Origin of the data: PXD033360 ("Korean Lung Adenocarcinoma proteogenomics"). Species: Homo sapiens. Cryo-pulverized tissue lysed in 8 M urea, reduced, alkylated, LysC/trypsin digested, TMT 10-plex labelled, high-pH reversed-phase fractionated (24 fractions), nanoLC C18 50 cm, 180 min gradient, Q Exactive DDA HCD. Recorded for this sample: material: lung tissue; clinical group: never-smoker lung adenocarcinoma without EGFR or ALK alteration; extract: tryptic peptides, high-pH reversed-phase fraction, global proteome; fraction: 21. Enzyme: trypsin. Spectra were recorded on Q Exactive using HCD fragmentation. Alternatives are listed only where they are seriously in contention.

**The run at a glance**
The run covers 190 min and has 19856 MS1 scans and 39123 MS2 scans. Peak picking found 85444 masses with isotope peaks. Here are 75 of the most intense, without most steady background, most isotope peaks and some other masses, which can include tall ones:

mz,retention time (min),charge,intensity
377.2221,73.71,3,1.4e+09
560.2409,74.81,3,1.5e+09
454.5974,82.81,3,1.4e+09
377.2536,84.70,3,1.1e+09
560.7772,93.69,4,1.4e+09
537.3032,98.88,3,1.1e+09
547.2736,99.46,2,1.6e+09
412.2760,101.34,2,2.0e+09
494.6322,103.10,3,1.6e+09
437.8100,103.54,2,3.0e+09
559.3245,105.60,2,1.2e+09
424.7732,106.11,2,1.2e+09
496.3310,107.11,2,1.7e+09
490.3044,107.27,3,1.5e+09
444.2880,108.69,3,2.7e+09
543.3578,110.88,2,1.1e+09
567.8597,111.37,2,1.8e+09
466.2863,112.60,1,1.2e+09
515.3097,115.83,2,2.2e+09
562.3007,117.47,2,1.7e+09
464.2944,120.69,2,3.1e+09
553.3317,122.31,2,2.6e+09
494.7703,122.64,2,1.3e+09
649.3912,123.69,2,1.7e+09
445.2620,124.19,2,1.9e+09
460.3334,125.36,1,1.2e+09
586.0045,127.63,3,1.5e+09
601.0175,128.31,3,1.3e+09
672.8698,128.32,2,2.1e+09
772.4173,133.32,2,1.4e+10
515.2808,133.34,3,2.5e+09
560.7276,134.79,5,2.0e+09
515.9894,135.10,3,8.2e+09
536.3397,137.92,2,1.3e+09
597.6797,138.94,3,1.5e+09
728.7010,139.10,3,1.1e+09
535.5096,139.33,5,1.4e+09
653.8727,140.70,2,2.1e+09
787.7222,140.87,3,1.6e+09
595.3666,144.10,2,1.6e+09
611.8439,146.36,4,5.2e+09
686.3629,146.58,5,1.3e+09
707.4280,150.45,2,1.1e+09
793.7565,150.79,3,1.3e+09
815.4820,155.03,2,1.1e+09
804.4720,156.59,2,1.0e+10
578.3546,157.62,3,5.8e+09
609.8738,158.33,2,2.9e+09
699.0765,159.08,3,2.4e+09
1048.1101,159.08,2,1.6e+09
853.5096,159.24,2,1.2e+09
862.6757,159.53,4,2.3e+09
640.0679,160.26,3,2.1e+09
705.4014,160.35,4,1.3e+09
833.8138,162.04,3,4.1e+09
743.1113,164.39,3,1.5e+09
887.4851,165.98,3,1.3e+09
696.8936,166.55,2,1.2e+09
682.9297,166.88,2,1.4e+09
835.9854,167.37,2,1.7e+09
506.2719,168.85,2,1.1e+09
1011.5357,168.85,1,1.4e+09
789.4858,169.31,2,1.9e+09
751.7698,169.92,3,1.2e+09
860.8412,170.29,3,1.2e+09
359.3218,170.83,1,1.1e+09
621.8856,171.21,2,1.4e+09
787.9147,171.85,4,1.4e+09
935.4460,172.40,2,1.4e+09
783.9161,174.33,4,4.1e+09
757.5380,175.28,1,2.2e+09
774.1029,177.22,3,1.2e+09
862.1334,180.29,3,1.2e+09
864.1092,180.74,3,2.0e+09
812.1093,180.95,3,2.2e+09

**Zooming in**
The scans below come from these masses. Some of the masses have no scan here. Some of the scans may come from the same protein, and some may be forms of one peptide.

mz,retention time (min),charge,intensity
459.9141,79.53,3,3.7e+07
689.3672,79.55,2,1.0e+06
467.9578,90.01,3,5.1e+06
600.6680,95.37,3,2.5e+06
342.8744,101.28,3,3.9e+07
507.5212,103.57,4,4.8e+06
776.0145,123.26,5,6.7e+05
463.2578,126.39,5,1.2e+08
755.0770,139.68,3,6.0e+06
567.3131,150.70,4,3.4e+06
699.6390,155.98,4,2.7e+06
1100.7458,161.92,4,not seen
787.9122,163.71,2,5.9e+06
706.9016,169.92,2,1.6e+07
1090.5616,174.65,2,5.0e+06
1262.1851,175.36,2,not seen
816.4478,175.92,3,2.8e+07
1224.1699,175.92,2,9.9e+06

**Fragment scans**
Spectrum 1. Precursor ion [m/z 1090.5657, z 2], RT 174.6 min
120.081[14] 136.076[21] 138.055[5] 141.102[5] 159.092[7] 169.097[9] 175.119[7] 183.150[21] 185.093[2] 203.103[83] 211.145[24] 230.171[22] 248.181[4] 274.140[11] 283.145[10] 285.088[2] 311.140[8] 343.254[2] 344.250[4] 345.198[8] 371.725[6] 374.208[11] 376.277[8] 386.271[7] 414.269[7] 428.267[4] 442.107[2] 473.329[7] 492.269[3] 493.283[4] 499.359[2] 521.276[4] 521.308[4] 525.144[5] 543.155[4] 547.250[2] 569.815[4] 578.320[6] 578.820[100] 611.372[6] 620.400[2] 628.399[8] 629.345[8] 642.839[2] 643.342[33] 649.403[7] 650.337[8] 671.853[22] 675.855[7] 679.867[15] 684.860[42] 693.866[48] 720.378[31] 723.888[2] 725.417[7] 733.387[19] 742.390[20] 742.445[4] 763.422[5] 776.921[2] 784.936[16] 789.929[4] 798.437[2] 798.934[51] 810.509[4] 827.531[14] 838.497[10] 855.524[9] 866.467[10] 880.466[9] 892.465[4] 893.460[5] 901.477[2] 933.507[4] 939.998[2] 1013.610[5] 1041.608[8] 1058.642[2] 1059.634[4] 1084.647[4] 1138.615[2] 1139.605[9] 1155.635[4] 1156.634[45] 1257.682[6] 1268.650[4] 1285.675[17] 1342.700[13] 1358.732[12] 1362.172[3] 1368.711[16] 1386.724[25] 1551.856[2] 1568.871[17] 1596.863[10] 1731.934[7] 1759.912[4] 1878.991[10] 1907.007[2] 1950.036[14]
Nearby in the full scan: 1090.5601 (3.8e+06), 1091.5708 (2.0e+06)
Peak labels: imm F at 120.08, imm Y at 136.08, AP-CO internal at 141.10, imm W at 159.09, AP internal at 169.10, PL-CO internal at 183.15, y2-H2O at 185.09, y2 at 203.10, PL internal at 211.15, whole tag at 230.17, y3 at 274.14, YF-CO internal at 283.15, YF internal at 311.14, PLY internal at 374.21, b1 at 386.27, b2 at 499.36, PLYF internal at 521.28, b3-NH3 at 611.37, b3 at 628.40, b8 2+ at 643.34, b9-H2O 2+ at 684.86, b9 2+ at 693.87, b4-NH3 at 725.42, b10-H2O 2+ at 733.39, b10 2+ at 742.39, b4 at 742.45, b11-H2O 2+ at 789.93, b11 2+ at 798.93, a5 at 827.53, b5-NH3 at 838.50, b5 at 855.52, b12 2+ at 880.47, a6 at 1013.61, b6 at 1041.61, b7-H2O at 1138.62, b7-NH3 at 1139.61, b7 at 1156.63, a8 at 1257.68, b8-NH3 at 1268.65, b8 at 1285.68, a9 at 1358.73, b9-H2O at 1368.71, b9 at 1386.72, a11 at 1568.87, b11 at 1596.86, a12 at 1731.93, b12 at 1759.91, a13 at 1878.99, b13 at 1907.01
Top hit: [TMT6plex]-RLENIWDETPLYFAPS [0.99]
From: NAD(P)H dehydrogenase [quinone] 1 (NQO1, P15559)

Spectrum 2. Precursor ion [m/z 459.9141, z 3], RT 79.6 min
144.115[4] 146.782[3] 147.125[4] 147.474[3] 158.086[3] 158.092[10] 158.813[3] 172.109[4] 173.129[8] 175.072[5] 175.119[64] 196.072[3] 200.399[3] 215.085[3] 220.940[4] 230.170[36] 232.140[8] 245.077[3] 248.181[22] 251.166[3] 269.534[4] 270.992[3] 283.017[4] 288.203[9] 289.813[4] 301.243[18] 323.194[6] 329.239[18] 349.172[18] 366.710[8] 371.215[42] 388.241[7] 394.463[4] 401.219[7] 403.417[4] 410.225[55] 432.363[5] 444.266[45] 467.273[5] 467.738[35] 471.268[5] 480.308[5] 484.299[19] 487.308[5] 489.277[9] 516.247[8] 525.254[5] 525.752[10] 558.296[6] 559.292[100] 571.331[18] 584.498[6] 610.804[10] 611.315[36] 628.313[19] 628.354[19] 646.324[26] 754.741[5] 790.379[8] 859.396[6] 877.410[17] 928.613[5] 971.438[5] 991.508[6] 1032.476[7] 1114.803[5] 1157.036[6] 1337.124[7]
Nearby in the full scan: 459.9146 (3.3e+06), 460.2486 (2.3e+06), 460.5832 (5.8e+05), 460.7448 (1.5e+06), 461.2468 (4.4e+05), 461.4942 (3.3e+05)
Peak labels: y1-NH3 at 158.09, SS internal at 175.07, y1 at 175.12, whole tag at 230.17, y4 2+ at 251.17, a1 at 301.24, y6 2+ at 323.19, b1 at 329.24, y7 2+ at 366.71, y3-NH3 at 371.22, y3 at 388.24, y8-H2O 2+ at 401.22, y8 2+ at 410.23, b2 at 444.27, y9 2+ at 467.74, y4-NH3 at 484.30, y10-H2O 2+ at 516.25, y10 2+ at 525.25, b3 at 559.29, y5-NH3 at 571.33, b4-H2O at 628.31, y6-NH3 at 628.35, b4 at 646.32, b6 at 790.38, b7-H2O at 859.40, b7 at 877.41, y10-NH3 at 1032.48
Top hit: [TMT6plex]-VDDSSGSIGRR [0.99]
From: Glycine--tRNA ligase (GARS1, P41250)

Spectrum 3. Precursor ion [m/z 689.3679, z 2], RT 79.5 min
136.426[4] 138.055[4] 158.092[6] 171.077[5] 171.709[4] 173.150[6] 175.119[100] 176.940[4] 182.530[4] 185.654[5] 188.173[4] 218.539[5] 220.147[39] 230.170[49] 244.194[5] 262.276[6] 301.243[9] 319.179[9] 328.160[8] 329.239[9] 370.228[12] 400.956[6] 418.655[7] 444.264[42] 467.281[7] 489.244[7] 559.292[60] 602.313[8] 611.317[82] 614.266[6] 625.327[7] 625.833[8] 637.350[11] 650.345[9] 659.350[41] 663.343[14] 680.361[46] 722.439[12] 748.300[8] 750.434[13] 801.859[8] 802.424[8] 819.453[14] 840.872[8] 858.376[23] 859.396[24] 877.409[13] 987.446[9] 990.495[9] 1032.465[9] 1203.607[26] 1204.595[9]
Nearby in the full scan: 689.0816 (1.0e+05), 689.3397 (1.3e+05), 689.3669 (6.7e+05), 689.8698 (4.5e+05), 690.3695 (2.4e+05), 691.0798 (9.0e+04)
Same neutral mass as scan 2, in a different charge state and at about the same time. The peaks in common include that scan's b1, b2, b3, b7 and y1.
Peak labels: y1-NH3 at 158.09, y1 at 175.12, whole tag at 230.17, a1 at 301.24, b1 at 329.24, y3-H2O at 370.23, b2 at 444.26, b3 at 559.29, b10 2+ at 602.31, parent-H2O 2+ at 680.36, y8-NH3 at 802.42, y8 at 819.45, b7-H2O at 859.40, b7 at 877.41, b8 at 990.50, y10-NH3 at 1032.47, b10 at 1203.61
Top hit: [TMT6plex]-VDDSSGSIGRR [0.98]
From: Glycine--tRNA ligase (GARS1, P41250)

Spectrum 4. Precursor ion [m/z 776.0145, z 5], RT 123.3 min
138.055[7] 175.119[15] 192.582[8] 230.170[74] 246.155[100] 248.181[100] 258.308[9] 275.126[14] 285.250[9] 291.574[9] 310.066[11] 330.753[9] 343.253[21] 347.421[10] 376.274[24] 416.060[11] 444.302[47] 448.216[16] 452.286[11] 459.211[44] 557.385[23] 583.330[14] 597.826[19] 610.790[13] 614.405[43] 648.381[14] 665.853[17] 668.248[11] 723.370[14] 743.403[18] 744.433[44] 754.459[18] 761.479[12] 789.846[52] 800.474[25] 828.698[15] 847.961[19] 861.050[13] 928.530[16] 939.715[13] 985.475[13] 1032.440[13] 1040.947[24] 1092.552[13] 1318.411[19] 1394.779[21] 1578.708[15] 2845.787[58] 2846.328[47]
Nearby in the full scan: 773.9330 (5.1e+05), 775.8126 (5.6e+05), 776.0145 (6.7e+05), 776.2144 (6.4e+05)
Peak labels: -
Top hit: none found

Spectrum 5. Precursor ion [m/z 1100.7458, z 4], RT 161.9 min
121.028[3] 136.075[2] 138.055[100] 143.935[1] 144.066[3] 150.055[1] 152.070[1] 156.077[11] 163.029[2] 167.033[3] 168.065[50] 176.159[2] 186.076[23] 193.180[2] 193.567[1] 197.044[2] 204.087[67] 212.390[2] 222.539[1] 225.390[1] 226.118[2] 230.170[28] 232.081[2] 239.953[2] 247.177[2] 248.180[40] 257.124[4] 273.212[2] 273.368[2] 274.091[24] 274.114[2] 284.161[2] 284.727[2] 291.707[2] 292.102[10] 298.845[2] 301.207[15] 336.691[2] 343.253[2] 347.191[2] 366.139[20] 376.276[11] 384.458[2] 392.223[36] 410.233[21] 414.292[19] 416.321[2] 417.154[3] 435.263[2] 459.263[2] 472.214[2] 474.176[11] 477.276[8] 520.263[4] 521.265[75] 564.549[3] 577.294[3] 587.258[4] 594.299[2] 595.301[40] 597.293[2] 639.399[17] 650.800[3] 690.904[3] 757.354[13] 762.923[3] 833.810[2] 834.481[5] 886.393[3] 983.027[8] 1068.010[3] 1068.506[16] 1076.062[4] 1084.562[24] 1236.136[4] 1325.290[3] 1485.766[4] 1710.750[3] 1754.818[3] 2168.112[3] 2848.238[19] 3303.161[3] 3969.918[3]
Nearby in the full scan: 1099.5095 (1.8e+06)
Peak labels: HexNAc fragment at 138.06, HexNAc fragment at 144.07, y1 at 156.08, HexNAc-2H2O at 168.07, HexNAc-H2O at 186.08, HexNAc at 204.09, PQ internal at 226.12, whole tag at 230.17, y2 at 257.12, a1 at 273.21, NeuAc-H2O at 274.09, NeuAc at 292.10, b1 at 301.21, HexHexNAc at 366.14, b2 at 414.29, y3 at 417.15, y4 at 474.18, y5 at 587.26, b4 at 639.40, Y0 2+ at 983.03, Y1 2+ at 1084.56, Y1 at 2168.11
Top hit: [TMT6plex]-ALPQPQNVTSLLGC[Carbamidomethyl]TH with an N-glycan of about 2434 Da, composition not settled, taking the precursor as the M+1 isotope peak [0.90]
From: Hemopexin (HPX, P02790)

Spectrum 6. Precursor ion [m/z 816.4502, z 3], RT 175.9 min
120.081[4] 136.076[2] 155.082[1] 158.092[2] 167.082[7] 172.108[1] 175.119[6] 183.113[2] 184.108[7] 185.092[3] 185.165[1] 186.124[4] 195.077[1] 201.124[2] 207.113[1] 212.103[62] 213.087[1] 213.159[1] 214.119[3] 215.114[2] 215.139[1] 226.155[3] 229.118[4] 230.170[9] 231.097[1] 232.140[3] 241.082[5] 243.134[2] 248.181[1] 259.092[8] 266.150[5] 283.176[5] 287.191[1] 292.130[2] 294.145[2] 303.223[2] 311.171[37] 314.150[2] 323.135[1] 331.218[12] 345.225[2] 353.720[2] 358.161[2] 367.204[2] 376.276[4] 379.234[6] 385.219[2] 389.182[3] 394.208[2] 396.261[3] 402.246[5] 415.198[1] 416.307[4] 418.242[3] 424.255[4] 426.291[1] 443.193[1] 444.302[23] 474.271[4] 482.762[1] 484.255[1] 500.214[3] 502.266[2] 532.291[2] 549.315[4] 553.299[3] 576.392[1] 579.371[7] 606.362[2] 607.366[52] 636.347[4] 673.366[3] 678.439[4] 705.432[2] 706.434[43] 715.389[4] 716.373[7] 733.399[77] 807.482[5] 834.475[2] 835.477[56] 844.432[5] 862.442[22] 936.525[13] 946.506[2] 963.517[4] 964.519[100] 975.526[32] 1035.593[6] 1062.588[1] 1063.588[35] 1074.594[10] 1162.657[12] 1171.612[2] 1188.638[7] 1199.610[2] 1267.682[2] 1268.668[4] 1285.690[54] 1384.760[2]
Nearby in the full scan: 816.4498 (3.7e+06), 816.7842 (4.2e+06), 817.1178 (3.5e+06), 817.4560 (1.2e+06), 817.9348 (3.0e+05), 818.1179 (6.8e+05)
Peak labels: imm F at 120.08, imm Y at 136.08, y1-NH3 at 158.09, PS-H2O internal at 167.08, y1 at 175.12, PN-CO internal at 184.11, PS internal at 185.09, VI-CO internal at 185.17, NV-CO internal at 186.12, VE-CO internal at 201.12, PN internal at 212.10, VI internal at 213.16, NV internal at 214.12, y2-NH3 at 215.11, IE-CO internal at 215.14, VE internal at 229.12, whole tag at 230.17, EE-CO internal at 231.10, y2 at 232.14, EE-H2O internal at 241.08, IE internal at 243.13, EE internal at 259.09, SFG internal at 292.13, a1 at 303.22, VPN internal at 311.17, b1 at 331.22, y3 at 345.23, VEE internal at 358.16, y7 2+ at 367.20, y4-NH3 at 385.22, PSFG internal at 389.18, y4 at 402.25, a2 at 416.31, PNVI internal at 424.26, b2-H2O at 426.29, b2 at 444.30, PSFGL internal at 502.27, y5-NH3 at 532.29, y5 at 549.32, PNVIE internal at 553.30, a3 at 579.37, b3 at 607.37, y6 at 636.35, a4 at 678.44, b4 at 706.43, y7-H2O at 715.39, y7-NH3 at 716.37, y7 at 733.40, a5 at 807.48, b5 at 835.48, y8-H2O at 844.43, y8 at 862.44, a6 at 936.53, b6-H2O at 946.51, b6 at 964.52, y9 at 975.53, a7 at 1035.59, b7 at 1063.59, y10 at 1074.59, b8 at 1162.66, y11-NH3 at 1171.61, y11 at 1188.64, y12-H2O at 1267.68, y12-NH3 at 1268.67, y12 at 1285.69, y13 at 1384.76
Top hit: [TMT6plex]-TLYVEEVVPNVIEPSFGLGR [0.99]
From: Glycine--tRNA ligase (GARS1, P41250)

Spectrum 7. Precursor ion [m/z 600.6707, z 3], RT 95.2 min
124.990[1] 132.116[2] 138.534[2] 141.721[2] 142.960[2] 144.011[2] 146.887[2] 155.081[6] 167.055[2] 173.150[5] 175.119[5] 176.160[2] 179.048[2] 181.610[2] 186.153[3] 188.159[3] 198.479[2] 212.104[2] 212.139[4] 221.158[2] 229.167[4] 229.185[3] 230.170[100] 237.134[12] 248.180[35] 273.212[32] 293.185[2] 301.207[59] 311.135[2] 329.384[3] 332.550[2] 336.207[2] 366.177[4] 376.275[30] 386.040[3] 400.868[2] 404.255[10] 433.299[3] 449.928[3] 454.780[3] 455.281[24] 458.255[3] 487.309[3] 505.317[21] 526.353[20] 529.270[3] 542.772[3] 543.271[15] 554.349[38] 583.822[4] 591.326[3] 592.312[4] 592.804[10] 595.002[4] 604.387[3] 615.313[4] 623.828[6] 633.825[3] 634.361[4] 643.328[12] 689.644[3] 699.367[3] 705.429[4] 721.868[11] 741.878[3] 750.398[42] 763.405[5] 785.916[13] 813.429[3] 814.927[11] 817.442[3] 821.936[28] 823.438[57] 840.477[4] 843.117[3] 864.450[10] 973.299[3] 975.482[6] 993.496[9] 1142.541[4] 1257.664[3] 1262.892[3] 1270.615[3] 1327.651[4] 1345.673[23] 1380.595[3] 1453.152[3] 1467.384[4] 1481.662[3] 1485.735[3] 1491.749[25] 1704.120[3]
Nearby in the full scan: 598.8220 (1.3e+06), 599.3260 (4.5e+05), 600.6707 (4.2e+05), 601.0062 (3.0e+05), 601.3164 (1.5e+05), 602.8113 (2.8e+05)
Peak labels: whole tag at 230.17, a1 at 273.21, b1 at 301.21, y1 at 376.28, b6 2+ at 404.26, b3 at 455.28, y2-H2O at 487.31, y2 at 505.32, a4 at 526.35, b4 at 554.35, b9 2+ at 583.82, y8-NH3 2+ at 615.31, y8 2+ at 623.83, y3 at 634.36, y11-NH3 2+ at 741.88, y11 2+ at 750.40, y4 at 763.41, y5 at 864.45, y6-H2O at 975.48, y6 at 993.50
Top hit: [TMT6plex]-APGVPRETEEEK[TMT6plex] [0.99]
From: Cytosolic phospholipase A2 (PLA2G4A, P47712)

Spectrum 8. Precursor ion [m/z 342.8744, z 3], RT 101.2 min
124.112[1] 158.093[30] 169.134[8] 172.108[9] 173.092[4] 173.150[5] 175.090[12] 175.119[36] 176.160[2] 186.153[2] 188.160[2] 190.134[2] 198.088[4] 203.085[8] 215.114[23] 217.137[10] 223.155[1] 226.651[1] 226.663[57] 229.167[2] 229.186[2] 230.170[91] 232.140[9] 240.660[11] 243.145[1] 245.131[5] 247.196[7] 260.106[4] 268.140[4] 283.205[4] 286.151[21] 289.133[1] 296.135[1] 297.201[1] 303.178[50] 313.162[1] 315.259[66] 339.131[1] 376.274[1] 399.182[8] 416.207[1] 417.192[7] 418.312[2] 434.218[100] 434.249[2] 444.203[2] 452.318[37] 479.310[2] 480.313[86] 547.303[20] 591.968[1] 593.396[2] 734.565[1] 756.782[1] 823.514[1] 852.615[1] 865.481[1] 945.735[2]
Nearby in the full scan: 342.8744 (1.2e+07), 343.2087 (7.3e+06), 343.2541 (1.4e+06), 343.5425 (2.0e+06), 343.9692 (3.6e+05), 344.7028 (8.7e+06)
Peak labels: y1-NH3 at 158.09, MA-CO internal at 175.09, y1 at 175.12, MA internal at 203.09, y2-NH3 at 215.11, IM-CO internal at 217.14, whole tag at 230.17, y2 at 232.14, b2 2+ at 240.66, IM internal at 245.13, MAG internal at 260.11, y3-NH3 at 286.15, b3 2+ at 297.20, y3 at 303.18, a1 at 315.26, y4-H2O at 416.21, y4-NH3 at 417.19, y4 at 434.22, a2 at 452.32, b2 at 480.31, y5 at 547.30, b3 at 593.40
Top hit: [TMT6plex]-LHIMAGR [0.90]; else [TMT6plex]-IHLMAGR [0.05]
Leucine and isoleucine cannot be told apart here.
From: Hemopexin (HPX, P02790) (or a close relative)

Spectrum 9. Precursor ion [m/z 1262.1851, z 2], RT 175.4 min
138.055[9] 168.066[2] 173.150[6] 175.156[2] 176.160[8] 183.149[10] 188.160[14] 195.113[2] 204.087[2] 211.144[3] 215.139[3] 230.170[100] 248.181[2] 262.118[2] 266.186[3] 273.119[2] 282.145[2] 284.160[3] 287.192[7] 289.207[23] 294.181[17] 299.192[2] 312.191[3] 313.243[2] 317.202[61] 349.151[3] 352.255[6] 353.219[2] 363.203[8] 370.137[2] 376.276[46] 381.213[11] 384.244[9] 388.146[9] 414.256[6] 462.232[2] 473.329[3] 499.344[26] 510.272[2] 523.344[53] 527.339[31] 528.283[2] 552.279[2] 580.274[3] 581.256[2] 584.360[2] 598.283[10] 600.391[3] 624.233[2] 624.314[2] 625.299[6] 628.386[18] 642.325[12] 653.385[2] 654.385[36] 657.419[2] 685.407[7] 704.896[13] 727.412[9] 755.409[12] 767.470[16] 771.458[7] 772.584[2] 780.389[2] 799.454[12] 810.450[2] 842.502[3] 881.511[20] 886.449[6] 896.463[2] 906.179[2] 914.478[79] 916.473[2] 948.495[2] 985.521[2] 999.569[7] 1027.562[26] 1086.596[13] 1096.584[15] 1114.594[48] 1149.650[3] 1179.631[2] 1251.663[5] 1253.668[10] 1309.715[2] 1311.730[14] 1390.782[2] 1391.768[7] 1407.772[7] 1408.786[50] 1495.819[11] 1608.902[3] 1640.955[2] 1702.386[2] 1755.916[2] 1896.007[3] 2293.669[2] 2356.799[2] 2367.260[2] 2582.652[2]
Peak labels: PI-CO internal at 183.15, PP internal at 195.11, PI internal at 211.14, IT internal at 215.14, whole tag at 230.17, FN internal at 262.12, TGN internal at 273.12, SPP internal at 282.15, PVS internal at 284.16, a1 at 289.21, PPV internal at 294.18, PIT internal at 312.19, b1 at 317.20, SFN internal at 349.15, y1 at 376.28, SPPV internal at 381.21, TGND internal at 388.15, b2 at 414.26, SFNL internal at 462.23, a3 at 499.34, y2 at 523.34, b3 at 527.34, PPVSF internal at 528.28, PITGND internal at 598.28, a4 at 600.39, b4 at 628.39, PPVSFN internal at 642.33, y3 at 654.39, b5 at 685.41, y10 2+ at 704.90, y4 at 767.47, a6 at 771.46, b6 at 799.45, y5 at 881.51, b7-H2O at 896.46, b7 at 914.48, a8 at 999.57, b8 at 1027.56, a9 at 1086.60, b9-H2O at 1096.58, b9 at 1114.59, y9 at 1311.73, y10-H2O at 1390.78, y10-NH3 at 1391.77, b12 at 1407.77, y10 at 1408.79, y11 at 1495.82, y12 at 1608.90, b15 at 1755.92
Top hit: [TMT6plex]-SPITGNDLSPPVSFNLMFK[TMT6plex] at M+1 [0.99]
From: Glycine--tRNA ligase (GARS1, P41250)

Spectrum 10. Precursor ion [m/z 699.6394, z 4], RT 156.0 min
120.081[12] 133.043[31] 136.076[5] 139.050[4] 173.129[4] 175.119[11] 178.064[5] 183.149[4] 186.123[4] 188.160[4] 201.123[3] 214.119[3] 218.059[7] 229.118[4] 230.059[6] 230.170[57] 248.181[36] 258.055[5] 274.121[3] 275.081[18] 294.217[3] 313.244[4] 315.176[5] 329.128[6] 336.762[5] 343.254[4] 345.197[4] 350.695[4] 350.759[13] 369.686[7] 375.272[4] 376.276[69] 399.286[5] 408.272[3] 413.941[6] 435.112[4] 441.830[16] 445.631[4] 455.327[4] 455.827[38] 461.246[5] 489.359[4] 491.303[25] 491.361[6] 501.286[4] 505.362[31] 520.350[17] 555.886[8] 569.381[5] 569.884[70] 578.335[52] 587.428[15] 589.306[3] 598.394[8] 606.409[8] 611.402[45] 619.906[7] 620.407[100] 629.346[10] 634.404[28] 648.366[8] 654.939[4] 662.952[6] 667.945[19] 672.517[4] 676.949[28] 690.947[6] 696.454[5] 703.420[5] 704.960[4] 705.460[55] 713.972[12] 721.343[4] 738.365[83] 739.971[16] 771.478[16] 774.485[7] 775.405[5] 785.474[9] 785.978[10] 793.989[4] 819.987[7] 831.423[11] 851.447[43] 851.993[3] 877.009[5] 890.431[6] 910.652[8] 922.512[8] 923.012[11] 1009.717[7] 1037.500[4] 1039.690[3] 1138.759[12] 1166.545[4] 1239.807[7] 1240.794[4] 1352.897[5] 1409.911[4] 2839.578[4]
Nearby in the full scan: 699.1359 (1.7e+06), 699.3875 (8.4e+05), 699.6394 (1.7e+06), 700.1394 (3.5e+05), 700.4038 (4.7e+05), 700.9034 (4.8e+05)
Peak labels: imm C(cam) at 133.04, NV-CO internal at 186.12, VE-CO internal at 201.12, NV internal at 214.12, GC[Carbamidomethyl] internal at 218.06, VE internal at 229.12, whole tag at 230.17, IC[Carbamidomethyl] internal at 274.12, C[Carbamidomethyl]N internal at 275.08, b1 2+ at 294.22, b2 2+ at 350.76, y4 2+ at 369.69, y1 at 376.28, b3 2+ at 399.29, C[Carbamidomethyl]C[Carbamidomethyl]N internal at 435.11, b4 2+ at 455.83, y2 at 491.30, b5 2+ at 505.36, b6 2+ at 569.88, y3 at 578.34, b1 at 587.43, b7-H2O 2+ at 611.40, b7 2+ at 620.41, b8-H2O 2+ at 667.95, a2 at 672.52, b8 2+ at 676.95, b9-H2O 2+ at 696.45, b9 2+ at 705.46, y4-NH3 at 721.34, y4 at 738.37, b10 2+ at 785.47, b10 2+ isotope at 785.98, y5 at 851.45, b4 at 910.65, b12 2+ at 922.51, b12 2+ isotope at 923.01, b5 at 1009.72, b6 at 1138.76, b7 at 1239.81, b8 at 1352.90, b9 at 1409.91
Top hit: [TMT6plex]-K[TMT6plex]LPIVETLGC[Carbamidomethyl]C[Carbamidomethyl]NVIC[Carbamidomethyl]SDK[TMT6plex] at M+2 [0.99]
From: Calcium-transporting ATPase type 2C member 1 (ATP2C1, P98194)

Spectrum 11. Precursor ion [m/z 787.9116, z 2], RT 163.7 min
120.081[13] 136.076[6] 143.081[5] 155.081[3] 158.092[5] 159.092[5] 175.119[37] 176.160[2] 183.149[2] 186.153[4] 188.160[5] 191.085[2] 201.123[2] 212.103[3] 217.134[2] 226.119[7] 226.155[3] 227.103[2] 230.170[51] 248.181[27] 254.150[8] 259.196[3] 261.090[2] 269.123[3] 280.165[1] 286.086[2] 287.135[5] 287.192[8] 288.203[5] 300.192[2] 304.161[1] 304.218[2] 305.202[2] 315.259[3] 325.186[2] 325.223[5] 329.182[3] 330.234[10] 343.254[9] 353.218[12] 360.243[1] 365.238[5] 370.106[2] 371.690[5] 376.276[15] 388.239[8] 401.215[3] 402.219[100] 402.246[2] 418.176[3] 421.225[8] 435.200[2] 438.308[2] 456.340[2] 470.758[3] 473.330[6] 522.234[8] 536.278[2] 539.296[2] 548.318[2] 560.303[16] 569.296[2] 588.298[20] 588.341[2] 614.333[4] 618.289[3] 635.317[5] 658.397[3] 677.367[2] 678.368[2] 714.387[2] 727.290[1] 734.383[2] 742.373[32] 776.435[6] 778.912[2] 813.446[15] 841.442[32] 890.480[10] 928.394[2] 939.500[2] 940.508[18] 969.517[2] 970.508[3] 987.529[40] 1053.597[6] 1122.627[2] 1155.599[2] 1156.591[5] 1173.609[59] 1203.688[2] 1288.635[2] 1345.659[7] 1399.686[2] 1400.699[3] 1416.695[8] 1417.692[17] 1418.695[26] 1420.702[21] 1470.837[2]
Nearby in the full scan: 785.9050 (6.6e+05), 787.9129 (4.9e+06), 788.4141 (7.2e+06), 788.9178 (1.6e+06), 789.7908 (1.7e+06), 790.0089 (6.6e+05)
Peak labels: PG internal at 155.08, y1-NH3 at 158.09, imm W at 159.09, y1 at 175.12, LS internal at 201.12, whole tag at 230.17, PGV internal at 254.15, a1 at 259.20, ME internal at 261.09, y2-NH3 at 287.14, b1 at 287.19, VLS internal at 300.19, y2 at 304.16, PGVV internal at 353.22, b2 at 402.22, y3-NH3 at 418.18, y3 at 435.20, y4 at 522.23, a3 at 560.30, b3 at 588.30, y5-NH3 at 618.29, y5 at 635.32, y6 at 734.38, b5 at 742.37, parent-H2O 2+ at 778.91, a6 at 813.45, b6 at 841.44, y8 at 890.48, b7 at 940.51, y9-H2O at 969.52, y9-NH3 at 970.51, y9 at 987.53, b8 at 1053.60, y10-H2O at 1155.60, y10-NH3 at 1156.59, y10 at 1173.61, y11 at 1288.64, b11 at 1400.70
Top hit: [TMT6plex]-GDWPGVVLSMER [0.99]
From: Prolyl 3-hydroxylase 1 (P3H1, Q32P28)

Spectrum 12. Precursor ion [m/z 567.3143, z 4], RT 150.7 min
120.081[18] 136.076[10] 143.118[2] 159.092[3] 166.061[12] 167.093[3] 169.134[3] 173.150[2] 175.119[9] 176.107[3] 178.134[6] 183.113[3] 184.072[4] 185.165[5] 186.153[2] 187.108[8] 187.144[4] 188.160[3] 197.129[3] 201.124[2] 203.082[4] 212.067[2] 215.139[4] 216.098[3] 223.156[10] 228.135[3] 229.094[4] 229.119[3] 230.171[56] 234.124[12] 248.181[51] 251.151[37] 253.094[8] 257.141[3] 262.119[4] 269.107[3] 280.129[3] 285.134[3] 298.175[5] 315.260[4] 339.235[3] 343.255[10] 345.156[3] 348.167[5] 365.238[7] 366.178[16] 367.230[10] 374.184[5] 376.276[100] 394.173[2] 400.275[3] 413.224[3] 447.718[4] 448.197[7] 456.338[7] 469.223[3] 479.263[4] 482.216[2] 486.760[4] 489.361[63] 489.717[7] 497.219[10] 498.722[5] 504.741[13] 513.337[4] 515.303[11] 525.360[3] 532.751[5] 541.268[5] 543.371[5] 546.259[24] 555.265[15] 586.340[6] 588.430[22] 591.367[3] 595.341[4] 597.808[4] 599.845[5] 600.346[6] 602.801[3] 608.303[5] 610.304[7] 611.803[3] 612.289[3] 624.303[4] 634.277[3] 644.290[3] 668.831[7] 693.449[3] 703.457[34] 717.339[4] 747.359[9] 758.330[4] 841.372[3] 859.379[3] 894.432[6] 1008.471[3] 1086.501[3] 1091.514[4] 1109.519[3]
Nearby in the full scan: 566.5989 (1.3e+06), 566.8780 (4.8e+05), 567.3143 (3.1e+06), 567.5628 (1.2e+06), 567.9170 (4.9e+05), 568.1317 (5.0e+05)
Peak labels: imm F at 120.08, TL-CO internal at 187.14, TL-H2O internal at 197.13, DL-CO internal at 201.12, TL internal at 215.14, NT internal at 216.10, a2 at 223.16, LN internal at 228.14, NN internal at 229.09, DL internal at 229.12, whole tag at 230.17, FN-CO internal at 234.12, b2 at 251.15, HD internal at 253.09, HF-CO internal at 257.14, FN internal at 262.12, MH internal at 269.11, HF internal at 285.13, b3-H2O at 348.17, b3 at 366.18, b6 2+ at 374.18, y1 at 376.28, b7 2+ at 447.72, b4 at 479.26, y2 at 489.36, HDLM internal at 497.22, b8 2+ at 504.74, b9-H2O 2+ at 546.26, b9 2+ at 555.27, y3 at 588.43, b10-H2O 2+ at 602.80, b5 at 610.30, b10 2+ at 611.80, b11 2+ at 668.83, y4 at 703.46, b12-NH3 2+ at 717.34, b6 at 747.36, b7 at 894.43, b8 at 1008.47, b9-H2O at 1091.51, b9 at 1109.52
Top hit: LHDLMHFNTLNNIDVIK[TMT6plex] [0.90]
From: Cytosolic phospholipase A2 (PLA2G4A, P47712)

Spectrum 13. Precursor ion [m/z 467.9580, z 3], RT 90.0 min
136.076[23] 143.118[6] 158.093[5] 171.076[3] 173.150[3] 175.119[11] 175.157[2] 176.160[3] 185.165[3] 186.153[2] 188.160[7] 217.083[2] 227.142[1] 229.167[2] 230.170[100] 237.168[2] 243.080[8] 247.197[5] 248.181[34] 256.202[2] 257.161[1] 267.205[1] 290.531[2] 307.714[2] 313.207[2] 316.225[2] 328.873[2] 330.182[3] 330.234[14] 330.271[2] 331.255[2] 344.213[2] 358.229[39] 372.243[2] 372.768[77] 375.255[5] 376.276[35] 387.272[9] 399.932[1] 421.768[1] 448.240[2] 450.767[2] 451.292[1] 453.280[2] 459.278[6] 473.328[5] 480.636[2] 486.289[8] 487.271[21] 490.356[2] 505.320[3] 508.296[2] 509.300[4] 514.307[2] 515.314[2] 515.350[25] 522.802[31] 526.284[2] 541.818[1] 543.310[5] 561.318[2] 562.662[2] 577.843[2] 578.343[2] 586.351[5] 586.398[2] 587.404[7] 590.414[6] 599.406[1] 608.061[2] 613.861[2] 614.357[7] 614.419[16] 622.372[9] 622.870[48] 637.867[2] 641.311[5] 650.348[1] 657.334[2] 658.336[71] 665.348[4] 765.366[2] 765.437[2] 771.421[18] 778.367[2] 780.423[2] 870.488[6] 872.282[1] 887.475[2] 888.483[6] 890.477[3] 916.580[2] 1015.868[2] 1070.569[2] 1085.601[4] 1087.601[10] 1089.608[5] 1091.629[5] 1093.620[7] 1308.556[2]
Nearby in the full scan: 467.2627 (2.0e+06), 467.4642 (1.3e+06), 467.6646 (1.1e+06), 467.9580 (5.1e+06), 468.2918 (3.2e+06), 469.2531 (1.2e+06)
Peak labels: whole tag at 230.17, y3-NH3 2+ at 307.71, y3 2+ at 316.23, a1 at 330.23, b1 at 358.23, y4 2+ at 372.77, y1 at 376.28, y5-NH3 2+ at 421.77, b2 at 486.29, y7-NH3 2+ at 514.31, a3 at 515.31, y2-NH3 at 515.35, b3-NH3 at 526.28, b3 at 543.31, y3-NH3 at 614.42, b4-NH3 at 641.31, b4 at 658.34, b5 at 771.42, b6 at 870.49, y6 at 916.58
Top hit: [TMT6plex]-QQGDLVRK[TMT6plex] [0.99]
From: Glycine--tRNA ligase (GARS1, P41250)

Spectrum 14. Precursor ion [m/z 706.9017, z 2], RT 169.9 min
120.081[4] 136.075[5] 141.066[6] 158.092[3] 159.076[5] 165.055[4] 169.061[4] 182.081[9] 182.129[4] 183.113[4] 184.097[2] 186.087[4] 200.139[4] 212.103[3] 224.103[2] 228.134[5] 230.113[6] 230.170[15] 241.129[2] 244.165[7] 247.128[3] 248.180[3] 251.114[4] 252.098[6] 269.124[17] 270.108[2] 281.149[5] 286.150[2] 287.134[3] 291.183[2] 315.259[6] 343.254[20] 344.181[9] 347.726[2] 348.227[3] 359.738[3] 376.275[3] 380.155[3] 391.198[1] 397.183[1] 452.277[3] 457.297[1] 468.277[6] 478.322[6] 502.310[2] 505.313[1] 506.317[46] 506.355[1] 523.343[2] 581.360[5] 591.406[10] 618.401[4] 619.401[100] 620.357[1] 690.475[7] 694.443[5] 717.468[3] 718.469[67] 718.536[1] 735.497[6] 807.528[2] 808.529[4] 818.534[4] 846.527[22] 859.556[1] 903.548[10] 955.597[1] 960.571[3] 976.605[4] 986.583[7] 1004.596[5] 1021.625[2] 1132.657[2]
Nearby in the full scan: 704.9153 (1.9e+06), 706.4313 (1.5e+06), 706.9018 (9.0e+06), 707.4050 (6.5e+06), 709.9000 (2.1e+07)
Peak labels: imm Y at 136.08, GT-H2O internal at 141.07, QG-CO internal at 158.09, GT internal at 159.08, y1 at 182.08, QG internal at 186.09, VQ-CO internal at 200.14, TQ-H2O internal at 212.10, VQ internal at 228.13, TQ internal at 230.11, whole tag at 230.17, QGT-H2O internal at 269.12, y2 at 281.15, QGT internal at 287.13, a1 at 315.26, b1 at 343.25, y3-H2O at 391.20, a2 at 478.32, b2 at 506.32, a3 at 591.41, b3 at 619.40, a4 at 690.48, b4 at 718.47, a5 at 818.53, b5 at 846.53, b6 at 903.55, a7 at 976.61, b7-H2O at 986.58, b7 at 1004.60, b8 at 1132.66
Top hit: [TMT6plex]-LYLVQGTQVY [0.99]
From: Hemopexin (HPX, P02790)

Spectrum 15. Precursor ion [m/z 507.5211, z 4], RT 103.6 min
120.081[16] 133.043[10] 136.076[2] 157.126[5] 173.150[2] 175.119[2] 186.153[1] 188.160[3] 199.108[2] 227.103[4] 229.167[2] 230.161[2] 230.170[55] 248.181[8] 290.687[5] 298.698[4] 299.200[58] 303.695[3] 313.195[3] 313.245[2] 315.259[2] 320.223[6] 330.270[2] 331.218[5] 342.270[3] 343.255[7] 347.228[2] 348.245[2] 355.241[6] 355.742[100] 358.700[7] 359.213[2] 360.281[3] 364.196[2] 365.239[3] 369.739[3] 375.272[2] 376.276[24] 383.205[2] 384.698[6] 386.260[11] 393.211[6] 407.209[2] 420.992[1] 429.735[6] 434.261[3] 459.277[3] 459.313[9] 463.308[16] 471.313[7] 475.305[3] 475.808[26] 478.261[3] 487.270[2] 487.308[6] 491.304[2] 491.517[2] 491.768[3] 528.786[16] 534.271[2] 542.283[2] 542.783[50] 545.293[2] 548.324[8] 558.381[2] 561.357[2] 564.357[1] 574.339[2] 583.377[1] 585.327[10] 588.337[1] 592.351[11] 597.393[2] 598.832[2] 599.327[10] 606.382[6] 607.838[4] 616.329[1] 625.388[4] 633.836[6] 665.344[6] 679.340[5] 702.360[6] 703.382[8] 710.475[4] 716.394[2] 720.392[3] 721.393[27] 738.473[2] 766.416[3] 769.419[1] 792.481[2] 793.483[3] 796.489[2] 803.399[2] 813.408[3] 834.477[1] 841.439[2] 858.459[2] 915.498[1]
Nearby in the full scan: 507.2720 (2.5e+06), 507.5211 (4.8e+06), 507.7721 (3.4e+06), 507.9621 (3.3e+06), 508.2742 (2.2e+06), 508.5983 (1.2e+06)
Peak labels: imm F at 120.08, imm C(cam) at 133.04, whole tag at 230.17, b1 at 331.22, y1 at 376.28, b5 2+ at 429.74, b2 at 459.28, y2-CH4SO at 459.31, b6 2+ at 478.26, parent-CH4SO 4+ at 491.52, parent-CH4SO 4+ isotope at 491.77, b7-NH3 2+ at 534.27, b7 2+ at 542.78, b8 2+ at 599.33, y3-CH4SO at 606.38, b9 2+ at 679.34, b4 at 702.36, y4-CH4SO at 766.42, b5-NH3 at 841.44, b5 at 858.46
Top hit: [TMT6plex]-TQQDRPEIC[Carbamidomethyl]FM[Oxidation]K[TMT6plex] [0.90]
From: Calcium-transporting ATPase type 2C member 1 (ATP2C1, P98194)

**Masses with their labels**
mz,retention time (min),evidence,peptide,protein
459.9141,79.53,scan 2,[TMT6plex]-VDDSSGSIGRR,GARS1
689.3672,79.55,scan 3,[TMT6plex]-VDDSSGSIGRR,GARS1
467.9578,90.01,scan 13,[TMT6plex]-QQGDLVRK[TMT6plex],GARS1
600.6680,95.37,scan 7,[TMT6plex]-APGVPRETEEEK[TMT6plex],PLA2G4A
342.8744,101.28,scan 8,[TMT6plex]-LHIMAGR,HPX (or a close relative)
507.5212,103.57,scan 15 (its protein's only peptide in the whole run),[TMT6plex]-TQQDRPEIC[Carbamidomethyl]FM[Oxidation]K[TMT6plex],ATP2C1 (rests on one peptide)
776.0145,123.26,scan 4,no label,-
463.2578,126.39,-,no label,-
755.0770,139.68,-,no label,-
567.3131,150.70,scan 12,LHDLMHFNTLNNIDVIK[TMT6plex],PLA2G4A
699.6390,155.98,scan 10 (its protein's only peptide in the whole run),[TMT6plex]-K[TMT6plex]LPIVETLGC[Carbamidomethyl]C[Carbamidomethyl]NVIC[Carbamidomethyl]SDK[TMT6plex] at M+2,ATP2C1 (rests on one peptide)
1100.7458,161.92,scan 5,"[TMT6plex]-ALPQPQNVTSLLGC[Carbamidomethyl]TH, glycosylated (about 2434 Da of glycan, composition uncertain), taking the precursor as the M+1 isotope peak",HPX
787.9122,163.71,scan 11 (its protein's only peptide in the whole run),[TMT6plex]-GDWPGVVLSMER,P3H1 (rests on one peptide)
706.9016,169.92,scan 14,[TMT6plex]-LYLVQGTQVY,HPX
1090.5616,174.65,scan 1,[TMT6plex]-RLENIWDETPLYFAPS,NQO1
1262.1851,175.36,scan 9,[TMT6plex]-SPITGNDLSPPVSFNLMFK[TMT6plex] at M+1,GARS1
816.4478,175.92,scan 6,[TMT6plex]-TLYVEEVVPNVIEPSFGLGR,GARS1
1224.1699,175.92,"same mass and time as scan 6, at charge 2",[TMT6plex]-TLYVEEVVPNVIEPSFGLGR,GARS1

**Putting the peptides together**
- Scans 2, 3, 6, 9 and 13: 4 peptides of Glycine--tRNA ligase (GARS1, P41250). These scans cover residues 73-80, 265-283, 564-583 and 647-657 of its 739 residues.
- Scans 5, 8 and 14: 3 peptides of Hemopexin (HPX, P02790). These scans cover residues 318-327, 372-378 and 447-462 of its 462 residues. 1 of the peptides could also come from a close relative.
- Scans 7 and 12: 2 peptides of Cytosolic phospholipase A2 (PLA2G4A, P47712). These scans cover residues 652-663 and 693-709 of its 749 residues.
- Scans 10 and 15: 2 peptides of Calcium-transporting ATPase type 2C member 1 (ATP2C1, P98194). These scans cover residues 334-351 and 469-480 of its 919 residues.